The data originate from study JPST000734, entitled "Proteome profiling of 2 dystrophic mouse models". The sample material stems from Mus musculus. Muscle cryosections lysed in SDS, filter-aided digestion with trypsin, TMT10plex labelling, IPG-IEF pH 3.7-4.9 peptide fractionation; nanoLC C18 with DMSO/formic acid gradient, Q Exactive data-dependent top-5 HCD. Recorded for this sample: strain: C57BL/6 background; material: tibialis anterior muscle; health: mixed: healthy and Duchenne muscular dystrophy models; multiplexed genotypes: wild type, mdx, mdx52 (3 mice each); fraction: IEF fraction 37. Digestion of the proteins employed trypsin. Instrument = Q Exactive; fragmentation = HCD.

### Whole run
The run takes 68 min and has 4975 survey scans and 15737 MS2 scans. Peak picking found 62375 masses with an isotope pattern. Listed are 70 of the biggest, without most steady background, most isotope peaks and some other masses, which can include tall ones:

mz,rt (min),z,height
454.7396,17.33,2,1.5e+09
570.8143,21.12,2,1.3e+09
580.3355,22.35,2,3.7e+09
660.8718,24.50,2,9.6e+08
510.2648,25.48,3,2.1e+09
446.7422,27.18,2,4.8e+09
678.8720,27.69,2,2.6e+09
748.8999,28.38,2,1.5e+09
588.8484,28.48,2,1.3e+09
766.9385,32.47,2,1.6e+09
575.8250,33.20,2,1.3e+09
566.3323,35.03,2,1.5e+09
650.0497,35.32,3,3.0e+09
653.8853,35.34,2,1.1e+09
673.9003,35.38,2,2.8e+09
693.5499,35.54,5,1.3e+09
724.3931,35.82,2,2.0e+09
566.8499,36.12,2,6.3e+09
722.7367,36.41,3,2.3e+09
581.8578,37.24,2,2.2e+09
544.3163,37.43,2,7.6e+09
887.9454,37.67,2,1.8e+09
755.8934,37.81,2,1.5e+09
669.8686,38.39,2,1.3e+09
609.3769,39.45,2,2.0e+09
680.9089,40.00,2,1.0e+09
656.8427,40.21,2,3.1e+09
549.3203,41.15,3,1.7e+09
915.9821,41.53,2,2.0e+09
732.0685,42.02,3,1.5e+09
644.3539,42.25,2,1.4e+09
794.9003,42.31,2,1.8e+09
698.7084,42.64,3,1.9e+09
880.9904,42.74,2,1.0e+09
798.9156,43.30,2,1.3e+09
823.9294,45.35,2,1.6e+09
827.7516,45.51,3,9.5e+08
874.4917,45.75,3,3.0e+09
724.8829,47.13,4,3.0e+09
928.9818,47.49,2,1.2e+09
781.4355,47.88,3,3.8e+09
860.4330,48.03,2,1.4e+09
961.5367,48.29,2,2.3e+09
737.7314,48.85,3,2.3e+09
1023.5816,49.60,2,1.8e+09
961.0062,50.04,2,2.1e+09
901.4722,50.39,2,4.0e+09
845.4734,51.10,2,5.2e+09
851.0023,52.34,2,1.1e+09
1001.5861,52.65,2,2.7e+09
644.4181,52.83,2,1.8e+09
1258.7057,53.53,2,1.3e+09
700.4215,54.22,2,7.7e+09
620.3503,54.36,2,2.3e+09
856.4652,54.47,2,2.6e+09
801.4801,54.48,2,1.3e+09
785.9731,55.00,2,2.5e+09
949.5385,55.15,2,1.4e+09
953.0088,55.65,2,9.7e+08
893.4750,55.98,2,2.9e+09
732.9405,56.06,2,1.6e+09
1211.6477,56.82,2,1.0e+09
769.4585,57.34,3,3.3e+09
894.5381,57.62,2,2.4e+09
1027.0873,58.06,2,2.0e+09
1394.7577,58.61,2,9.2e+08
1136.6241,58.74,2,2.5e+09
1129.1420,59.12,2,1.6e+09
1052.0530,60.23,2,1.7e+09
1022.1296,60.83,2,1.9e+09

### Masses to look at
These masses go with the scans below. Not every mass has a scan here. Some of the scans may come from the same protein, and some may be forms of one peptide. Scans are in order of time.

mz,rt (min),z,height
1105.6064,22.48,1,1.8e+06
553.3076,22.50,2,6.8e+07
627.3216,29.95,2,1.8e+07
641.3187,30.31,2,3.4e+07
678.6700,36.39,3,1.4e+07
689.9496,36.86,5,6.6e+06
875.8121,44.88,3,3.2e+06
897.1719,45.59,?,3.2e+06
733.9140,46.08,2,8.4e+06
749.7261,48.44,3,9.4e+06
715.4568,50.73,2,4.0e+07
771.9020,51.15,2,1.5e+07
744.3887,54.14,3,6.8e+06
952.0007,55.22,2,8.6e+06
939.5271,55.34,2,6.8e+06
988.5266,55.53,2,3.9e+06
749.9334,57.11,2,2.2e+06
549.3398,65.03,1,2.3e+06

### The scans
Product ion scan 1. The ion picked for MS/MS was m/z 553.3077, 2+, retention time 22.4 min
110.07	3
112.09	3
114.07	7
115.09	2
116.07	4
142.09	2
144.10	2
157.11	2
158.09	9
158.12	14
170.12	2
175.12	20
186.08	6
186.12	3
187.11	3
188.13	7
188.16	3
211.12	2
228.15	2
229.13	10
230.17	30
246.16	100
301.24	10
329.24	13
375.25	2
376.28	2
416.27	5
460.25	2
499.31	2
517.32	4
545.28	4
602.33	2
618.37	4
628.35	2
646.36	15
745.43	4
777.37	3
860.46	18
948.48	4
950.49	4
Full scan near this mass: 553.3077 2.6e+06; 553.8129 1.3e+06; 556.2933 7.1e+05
First choice: (tmt)-VSTEVDAR [confident, 99%]
Marked peaks: 112.09 imm R-NH3, 157.11 y1-H2O, 158.09 y1-NH3, 175.12 y1, 228.15 y2-H2O, 229.13 y2-NH3, 230.17 tag ion, 246.16 y2, 301.24 a1, 329.24 b1, 416.27 b2, 460.25 y4, 499.31 b3-H2O, 517.32 b3, 618.37 a4, 628.35 b4-H2O, 646.36 b4, 745.43 b5, 777.37 y7, 860.46 b6

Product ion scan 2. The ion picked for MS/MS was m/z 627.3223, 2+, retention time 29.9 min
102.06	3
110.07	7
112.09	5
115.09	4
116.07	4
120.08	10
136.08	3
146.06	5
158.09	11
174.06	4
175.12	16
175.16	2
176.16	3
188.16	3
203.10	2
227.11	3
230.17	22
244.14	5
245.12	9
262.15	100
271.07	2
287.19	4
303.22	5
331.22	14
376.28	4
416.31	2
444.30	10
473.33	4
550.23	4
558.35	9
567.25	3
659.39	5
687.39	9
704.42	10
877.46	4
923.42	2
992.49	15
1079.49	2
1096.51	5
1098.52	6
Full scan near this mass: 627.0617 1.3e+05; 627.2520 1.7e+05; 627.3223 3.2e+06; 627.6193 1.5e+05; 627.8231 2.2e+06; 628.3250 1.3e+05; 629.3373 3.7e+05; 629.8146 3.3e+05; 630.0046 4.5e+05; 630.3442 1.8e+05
First choice: (tmt)-TLNEW(kyn)DSR [probable, 90%]
Marked peaks: 102.06 imm E, 112.09 imm R-NH3, 158.09 y1-NH3, 175.12 y1, 230.17 tag ion, 244.14 y2-H2O, 245.12 y2-NH3, 262.15 y2, 303.22 a1, 331.22 b1, 416.31 a2, 444.30 b2, 550.23 y4-NH3, 558.35 b3, 567.25 y4, 659.39 a4, 687.39 b4, 877.46 b5, 923.42 y7, 992.49 b6

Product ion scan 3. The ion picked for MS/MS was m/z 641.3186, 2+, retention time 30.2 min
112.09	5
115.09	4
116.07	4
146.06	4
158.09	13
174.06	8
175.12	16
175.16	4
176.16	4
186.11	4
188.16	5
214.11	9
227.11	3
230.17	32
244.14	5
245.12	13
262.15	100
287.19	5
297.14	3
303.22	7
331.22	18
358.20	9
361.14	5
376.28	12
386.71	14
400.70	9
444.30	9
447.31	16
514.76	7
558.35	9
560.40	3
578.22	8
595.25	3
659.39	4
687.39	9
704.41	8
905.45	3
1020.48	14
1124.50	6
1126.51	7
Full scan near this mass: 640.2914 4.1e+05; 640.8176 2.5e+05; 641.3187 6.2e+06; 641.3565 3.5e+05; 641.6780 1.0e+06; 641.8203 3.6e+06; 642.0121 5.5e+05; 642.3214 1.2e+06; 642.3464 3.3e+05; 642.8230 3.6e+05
Relative to scan 2, the neutral mass is about 27.99 Da heavier. Recurring here: that scan's b1, b2, b3, b4, y1 and y2. Shifted by that mass: that scan's b5 to 905.45, b6 to 1020.48, y4 to 595.25.
First choice: (tmt)-TLNEW(diox)DSR [probable, 90%]
Marked peaks: 112.09 imm R-NH3, 158.09 y1-NH3, 175.12 y1, 230.17 tag ion, 244.14 y2-H2O, 245.12 y2-NH3, 262.15 y2, 303.22 a1, 331.22 b1, 444.30 b2, 558.35 b3, 578.22 y4-NH3, 595.25 y4, 659.39 a4, 687.39 b4, 905.45 b5, 1020.48 b6

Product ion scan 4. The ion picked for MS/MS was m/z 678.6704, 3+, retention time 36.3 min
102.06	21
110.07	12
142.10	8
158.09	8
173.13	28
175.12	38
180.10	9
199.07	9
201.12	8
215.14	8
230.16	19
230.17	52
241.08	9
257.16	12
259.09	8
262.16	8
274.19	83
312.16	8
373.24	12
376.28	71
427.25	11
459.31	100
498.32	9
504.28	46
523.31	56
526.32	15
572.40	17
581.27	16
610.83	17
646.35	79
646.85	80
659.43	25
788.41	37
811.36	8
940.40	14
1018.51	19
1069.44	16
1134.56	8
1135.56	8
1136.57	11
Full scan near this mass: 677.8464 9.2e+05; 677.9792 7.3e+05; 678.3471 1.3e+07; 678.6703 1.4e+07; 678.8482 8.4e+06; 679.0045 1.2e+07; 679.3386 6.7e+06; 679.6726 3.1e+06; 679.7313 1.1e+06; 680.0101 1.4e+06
First choice: ASGEHVTEEEIESLM(ox)K(tmt) [probable, 85%]
Marked peaks: 102.06 imm E, 110.07 imm H, 230.16 y2-CH4SO^2, 230.17 tag ion, 262.16 y2^2, 376.28 y1, 459.31 y2-CH4SO, 523.31 y2, 572.40 y3-CH4SO, 581.27 b6, 659.43 y4-CH4SO, 811.36 b8, 940.40 b9, 1069.44 b10

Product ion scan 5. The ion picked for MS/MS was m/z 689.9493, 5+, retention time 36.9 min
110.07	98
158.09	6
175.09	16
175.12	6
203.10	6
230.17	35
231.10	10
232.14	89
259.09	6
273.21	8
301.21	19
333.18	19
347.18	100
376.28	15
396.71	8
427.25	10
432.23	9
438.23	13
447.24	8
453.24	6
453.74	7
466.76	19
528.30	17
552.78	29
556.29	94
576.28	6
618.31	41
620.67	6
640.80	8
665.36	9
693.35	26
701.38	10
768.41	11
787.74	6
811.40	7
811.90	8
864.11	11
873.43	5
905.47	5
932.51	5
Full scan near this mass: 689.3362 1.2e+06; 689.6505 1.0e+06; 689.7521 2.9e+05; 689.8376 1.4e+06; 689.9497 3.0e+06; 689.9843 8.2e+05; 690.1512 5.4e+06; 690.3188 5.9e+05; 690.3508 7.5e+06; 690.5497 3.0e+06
First choice: (tmt)-AS(-h2o)GEHVTEEEIESLM(ox)K(tmt)DGDK(tmt)NNDGR [likely, 70%] / (tmt)-ASGE(-h2o)HVTEEEIESLM(ox)K(tmt)DGDK(tmt)NNDGR [unlikely, 20%]
The doubt is over which residue is modified.
Marked peaks for the leading candidate: 110.07 imm H, 158.09 y1-NH3, 175.12 y1, 203.10 internal-TE-CO, 230.17 tag ion, 231.10 internal-TE, 232.14 y2, 259.09 internal-EE, 273.21 a1, 301.21 b1, 347.18 b5^2, 396.71 b6^2, 427.25 b3, 438.23 b7-H2O^2, 447.24 b7^2, 466.76 y6^2, 528.30 a4, 552.78 y8^2, 556.29 b4, 576.28 b9^2, 640.80 b10^2, 665.36 a5, 693.35 b5, 701.38 internal-DK(tmt)NN, 932.51 y6

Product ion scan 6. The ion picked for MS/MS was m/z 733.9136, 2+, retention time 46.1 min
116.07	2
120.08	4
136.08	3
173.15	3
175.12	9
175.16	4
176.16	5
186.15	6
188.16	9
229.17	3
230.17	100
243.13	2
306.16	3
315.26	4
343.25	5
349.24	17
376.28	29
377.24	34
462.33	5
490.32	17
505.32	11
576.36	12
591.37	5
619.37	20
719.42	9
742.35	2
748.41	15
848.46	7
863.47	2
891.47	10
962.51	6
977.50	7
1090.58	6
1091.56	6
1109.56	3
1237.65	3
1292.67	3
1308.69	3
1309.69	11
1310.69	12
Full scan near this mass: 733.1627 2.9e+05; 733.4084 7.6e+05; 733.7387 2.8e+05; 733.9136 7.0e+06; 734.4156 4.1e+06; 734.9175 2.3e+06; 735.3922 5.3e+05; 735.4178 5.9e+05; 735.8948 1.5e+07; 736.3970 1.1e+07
First choice: (tmt)-FLETGAENK(tmt) [possible, 55%] / (tmt)-FLETGANEK(tmt) [unlikely, 35%]
The peaks leave doubt about the order of one residue pair.
Marked peaks for the leading candidate: 120.08 imm F, 230.17 tag ion, 349.24 a1, 376.28 y1, 377.24 b1, 462.33 a2, 490.32 b2, 591.37 a3, 619.37 b3, 1091.56 b8

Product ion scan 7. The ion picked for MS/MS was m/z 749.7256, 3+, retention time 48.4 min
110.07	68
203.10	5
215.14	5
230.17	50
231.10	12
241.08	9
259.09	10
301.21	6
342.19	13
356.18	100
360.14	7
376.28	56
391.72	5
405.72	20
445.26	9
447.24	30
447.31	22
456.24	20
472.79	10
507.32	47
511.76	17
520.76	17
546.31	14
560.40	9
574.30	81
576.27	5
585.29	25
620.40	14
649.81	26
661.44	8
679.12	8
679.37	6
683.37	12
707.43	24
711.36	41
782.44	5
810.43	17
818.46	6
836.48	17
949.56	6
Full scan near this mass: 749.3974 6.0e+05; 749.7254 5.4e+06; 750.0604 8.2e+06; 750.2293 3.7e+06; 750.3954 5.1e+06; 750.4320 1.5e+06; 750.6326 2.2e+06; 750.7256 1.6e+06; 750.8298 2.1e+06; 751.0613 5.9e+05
First choice: (tmt)-ASGEHVTEEEIESLMK(tmt) [confident, 99%]
Marked peaks: 110.07 imm H, 203.10 internal-TE-CO, 230.17 tag ion, 231.10 internal-TE, 241.08 internal-EE-H2O, 259.09 internal-EE, 301.21 b1, 356.18 b5^2, 360.14 internal-TEE, 376.28 y1, 405.72 b6^2, 445.26 b3, 447.24 b7-H2O^2, 456.24 b7^2, 507.32 y2, 511.76 b8-H2O^2, 520.76 b8^2, 546.31 a4, 574.30 b4, 585.29 b9^2, 620.40 y3, 649.81 b10^2, 683.37 a5, 707.43 y4, 711.36 b5, 782.44 a6, 810.43 b6, 818.46 y5-H2O, 836.48 y5, 949.56 y6

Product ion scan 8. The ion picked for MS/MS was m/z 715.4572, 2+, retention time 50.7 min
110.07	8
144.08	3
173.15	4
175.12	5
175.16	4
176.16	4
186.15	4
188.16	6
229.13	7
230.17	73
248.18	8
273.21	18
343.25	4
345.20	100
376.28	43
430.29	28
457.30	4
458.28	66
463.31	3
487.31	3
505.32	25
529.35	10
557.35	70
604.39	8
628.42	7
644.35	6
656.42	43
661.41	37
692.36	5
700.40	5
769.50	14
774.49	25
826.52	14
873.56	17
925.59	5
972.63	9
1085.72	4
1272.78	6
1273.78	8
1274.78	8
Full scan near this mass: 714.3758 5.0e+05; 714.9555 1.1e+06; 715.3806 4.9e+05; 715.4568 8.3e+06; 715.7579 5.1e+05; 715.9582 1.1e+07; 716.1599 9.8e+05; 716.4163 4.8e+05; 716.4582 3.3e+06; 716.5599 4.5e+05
First choice: (tmt)-DIVVLGVEK(tmt) [confident, 99%]
Marked peaks: 230.17 tag ion, 345.20 b1, 376.28 y1, 430.29 a2, 458.28 b2, 487.31 y2-H2O, 505.32 y2, 529.35 a3, 557.35 b3, 604.39 y3, 628.42 a4, 656.42 b4, 661.41 y4, 769.50 b5, 774.49 y5, 826.52 b6, 873.56 y6, 925.59 b7, 972.63 y7, 1085.72 y8

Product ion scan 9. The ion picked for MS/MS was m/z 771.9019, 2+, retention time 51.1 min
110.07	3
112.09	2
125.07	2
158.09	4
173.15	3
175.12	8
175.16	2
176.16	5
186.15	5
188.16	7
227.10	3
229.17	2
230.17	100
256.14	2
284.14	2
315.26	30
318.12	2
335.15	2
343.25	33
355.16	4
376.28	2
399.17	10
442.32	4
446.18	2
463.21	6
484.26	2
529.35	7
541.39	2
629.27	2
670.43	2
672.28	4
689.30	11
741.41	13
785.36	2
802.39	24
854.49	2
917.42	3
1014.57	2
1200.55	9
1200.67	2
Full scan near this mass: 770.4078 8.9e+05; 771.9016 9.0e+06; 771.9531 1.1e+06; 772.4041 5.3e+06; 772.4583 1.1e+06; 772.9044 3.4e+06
First choice: (tmt)-LPWDIPEQC(cam)R [confident, 99%]
Marked peaks: 112.09 imm R-NH3, 158.09 y1-NH3, 175.12 y1, 227.10 internal-PE, 230.17 tag ion, 256.14 internal-PW-CO, 284.14 internal-PW, 315.26 a1, 318.12 y2-NH3, 335.15 y2, 343.25 b1, 355.16 internal-PEQ, 399.17 internal-PWD, 446.18 y3-NH3, 463.21 y3, 672.28 y5-NH3, 689.30 y5, 741.41 b4, 785.36 y6-NH3, 802.39 y6, 854.49 b5, 917.42 y7, 1200.55 y9

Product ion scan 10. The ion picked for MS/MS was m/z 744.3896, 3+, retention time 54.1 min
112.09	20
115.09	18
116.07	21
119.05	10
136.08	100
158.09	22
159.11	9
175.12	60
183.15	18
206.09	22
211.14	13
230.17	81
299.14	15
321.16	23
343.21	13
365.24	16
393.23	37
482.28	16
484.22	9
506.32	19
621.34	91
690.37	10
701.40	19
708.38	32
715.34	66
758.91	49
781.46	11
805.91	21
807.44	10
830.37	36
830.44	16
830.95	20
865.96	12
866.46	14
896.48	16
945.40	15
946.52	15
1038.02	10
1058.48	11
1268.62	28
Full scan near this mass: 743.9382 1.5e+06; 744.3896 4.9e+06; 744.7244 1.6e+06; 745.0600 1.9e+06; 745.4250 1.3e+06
First choice: (tmt)-YLDSVRPLLDDE(me)AYYR [probable, 90%]
Marked peaks: 112.09 imm R-NH3, 136.08 imm Y, 158.09 y1-NH3, 175.12 y1, 183.15 internal-PL-CO, 211.14 internal-PL, 230.17 tag ion, 321.16 y2-NH3, 343.21 internal-SVR, 365.24 a1, 393.23 b1, 482.28 b6^2, 484.22 y3-NH3, 506.32 b2, 621.34 b3, 690.37 b4-H2O, 701.40 b10^2, 708.38 b4, 715.34 y5, 758.91 b11^2, 805.91 y13^2, 807.44 b5, 830.37 y6, 830.44 b12^2, 830.95 b12^2 iso1, 865.96 b13^2, 866.46 b13^2 iso1, 945.40 y7, 946.52 b6-NH3, 1058.48 y8, 1268.62 y10

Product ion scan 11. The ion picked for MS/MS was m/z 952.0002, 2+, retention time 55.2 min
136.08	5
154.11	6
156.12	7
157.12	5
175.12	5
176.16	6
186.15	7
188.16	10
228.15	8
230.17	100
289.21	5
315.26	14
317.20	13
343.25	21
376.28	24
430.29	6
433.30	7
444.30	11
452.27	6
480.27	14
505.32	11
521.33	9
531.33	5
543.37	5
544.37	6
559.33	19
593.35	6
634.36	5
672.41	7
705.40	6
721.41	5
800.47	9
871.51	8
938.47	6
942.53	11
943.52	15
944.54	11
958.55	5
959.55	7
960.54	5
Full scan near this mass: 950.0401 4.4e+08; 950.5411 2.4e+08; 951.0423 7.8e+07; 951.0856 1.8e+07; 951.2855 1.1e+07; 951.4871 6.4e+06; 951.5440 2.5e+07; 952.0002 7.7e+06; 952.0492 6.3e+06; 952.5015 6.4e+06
First choice: (tmt)-SYLSEEM(ox)IAE(-h2o)FK(tmt) [unlikely, 35%]
Marked peaks: 136.08 imm Y, 230.17 tag ion, 289.21 a1, 317.20 b1, 376.28 y1, 452.27 a2, 480.27 b2, 593.35 b3, 938.47 b6

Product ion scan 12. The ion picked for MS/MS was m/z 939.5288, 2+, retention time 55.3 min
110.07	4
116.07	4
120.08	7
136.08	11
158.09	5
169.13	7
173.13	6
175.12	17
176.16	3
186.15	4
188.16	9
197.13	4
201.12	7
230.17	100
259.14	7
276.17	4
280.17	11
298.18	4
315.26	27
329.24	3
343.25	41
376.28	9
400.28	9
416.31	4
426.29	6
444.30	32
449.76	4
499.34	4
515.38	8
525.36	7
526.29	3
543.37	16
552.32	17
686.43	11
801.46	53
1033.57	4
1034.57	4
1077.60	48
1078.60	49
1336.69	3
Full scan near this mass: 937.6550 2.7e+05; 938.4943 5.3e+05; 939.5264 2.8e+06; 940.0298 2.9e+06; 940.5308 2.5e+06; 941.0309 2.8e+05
First choice: (tmt)-LTVE(me)DPVTVEYITR [probable, 90%]
Marked peaks: 136.08 imm Y, 158.09 y1-NH3, 169.13 internal-PV-CO, 173.13 internal-TV-CO, 175.12 y1, 197.13 internal-PV, 201.12 internal-TV, 230.17 tag ion, 259.14 y2-NH3, 276.17 y2, 280.17 internal-PVT-H2O, 298.18 internal-PVT, 315.26 a1, 343.25 b1, 416.31 a2, 426.29 b2-H2O, 444.30 b2, 515.38 a3, 525.36 b3-H2O, 526.29 internal-PVTVE, 543.37 b3, 552.32 y4, 686.43 b4, 801.46 b5, 1077.60 y9, 1078.60 y9 iso1

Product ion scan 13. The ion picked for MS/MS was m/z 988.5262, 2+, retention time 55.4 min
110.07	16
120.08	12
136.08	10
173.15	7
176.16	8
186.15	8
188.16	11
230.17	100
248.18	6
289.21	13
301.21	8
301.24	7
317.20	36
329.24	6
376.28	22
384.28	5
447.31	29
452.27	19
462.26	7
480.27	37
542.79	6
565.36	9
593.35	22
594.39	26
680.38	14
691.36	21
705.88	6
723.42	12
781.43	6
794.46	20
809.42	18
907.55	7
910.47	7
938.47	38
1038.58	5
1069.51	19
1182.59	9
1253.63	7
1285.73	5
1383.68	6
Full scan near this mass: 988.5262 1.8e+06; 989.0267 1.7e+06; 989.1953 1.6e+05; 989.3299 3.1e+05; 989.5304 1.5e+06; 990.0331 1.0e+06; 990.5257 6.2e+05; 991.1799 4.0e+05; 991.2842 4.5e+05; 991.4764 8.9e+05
First choice: (tmt)-SYLSEEMIAEFK(tmt)A [confident, 99%]
Marked peaks: 120.08 imm F, 136.08 imm Y, 230.17 tag ion, 289.21 a1, 317.20 b1, 447.31 y2, 452.27 a2, 462.26 b2-H2O, 480.27 b2, 565.36 a3, 593.35 b3, 594.39 y3, 680.38 b4, 723.42 y4, 781.43 a5, 794.46 y5, 809.42 b5, 907.55 y6, 910.47 a6, 938.47 b6, 1038.58 y7, 1069.51 b7, 1182.59 b8, 1253.63 b9

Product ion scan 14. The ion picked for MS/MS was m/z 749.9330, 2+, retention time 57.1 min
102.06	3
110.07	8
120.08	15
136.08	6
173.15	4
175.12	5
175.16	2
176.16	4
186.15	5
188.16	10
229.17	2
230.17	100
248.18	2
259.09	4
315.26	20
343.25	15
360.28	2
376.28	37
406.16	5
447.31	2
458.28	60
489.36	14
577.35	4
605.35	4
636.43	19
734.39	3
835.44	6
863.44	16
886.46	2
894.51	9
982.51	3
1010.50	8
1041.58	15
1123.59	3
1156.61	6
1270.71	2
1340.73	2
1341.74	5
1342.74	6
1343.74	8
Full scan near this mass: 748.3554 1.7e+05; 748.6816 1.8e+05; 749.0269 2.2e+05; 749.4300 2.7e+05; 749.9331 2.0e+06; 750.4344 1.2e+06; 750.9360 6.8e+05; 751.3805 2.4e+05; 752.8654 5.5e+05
First choice: no peptide assigned

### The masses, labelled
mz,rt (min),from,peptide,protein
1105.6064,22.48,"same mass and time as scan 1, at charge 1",(tmt)-VSTEVDAR,Taldo1
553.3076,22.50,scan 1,(tmt)-VSTEVDAR,Taldo1
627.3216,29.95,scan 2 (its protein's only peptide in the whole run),(tmt)-TLNEW(kyn)DSR,Eif3d (rests on one peptide)
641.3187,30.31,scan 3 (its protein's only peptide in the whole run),(tmt)-TLNEW(diox)DSR,Eif3d (rests on one peptide)
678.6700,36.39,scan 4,ASGEHVTEEEIESLM(ox)K(tmt),Tnnc2
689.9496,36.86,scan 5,(tmt)-AS(-h2o)GEHVTEEEIESLM(ox)K(tmt)DGDK(tmt)NNDGR (site uncertain),Tnnc2
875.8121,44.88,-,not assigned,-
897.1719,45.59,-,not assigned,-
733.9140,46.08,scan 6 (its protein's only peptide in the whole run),(tmt)-FLETGAENK(tmt) (uncertain),"Mcf2l, if the peptide is right (rests on one peptide)"
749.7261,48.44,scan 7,(tmt)-ASGEHVTEEEIESLMK(tmt),Tnnc2
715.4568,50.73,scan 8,(tmt)-DIVVLGVEK(tmt),Psma7
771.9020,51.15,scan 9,(tmt)-LPWDIPEQC(cam)R,Cpt1b
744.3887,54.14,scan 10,(tmt)-YLDSVRPLLDDE(me)AYYR,Cpt1b
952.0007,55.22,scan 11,(tmt)-SYLSEEM(ox)IAE(-h2o)FK(tmt) (only a guess),"Tnnc2, if the peptide is right"
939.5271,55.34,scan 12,(tmt)-LTVE(me)DPVTVEYITR,Psma7 (or a close relative)
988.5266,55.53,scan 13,(tmt)-SYLSEEMIAEFK(tmt)A,Tnnc2
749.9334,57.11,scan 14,not assigned,-
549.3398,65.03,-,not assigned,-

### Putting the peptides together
- Scans 4, 5, 7 and 13: 3 peptides of Troponin C, skeletal muscle (Tnnc2, P20801). These scans cover residues 10-22 and 122-146 of its 160 residues. Scan 11 may belong here too.
- Scans 8 and 12: 2 peptides of Proteasome subunit alpha type-7 (Psma7, Q9Z2U0). These scans cover residues 39-47 and 96-109 of its 248 residues. 1 of the peptides could also come from a close relative.
- Scans 9 and 10: 2 peptides of Carnitine O-palmitoyltransferase 1, muscle isoform (Cpt1b, Q924X2). These scans cover residues 188-203 and 518-527 of its 772 residues.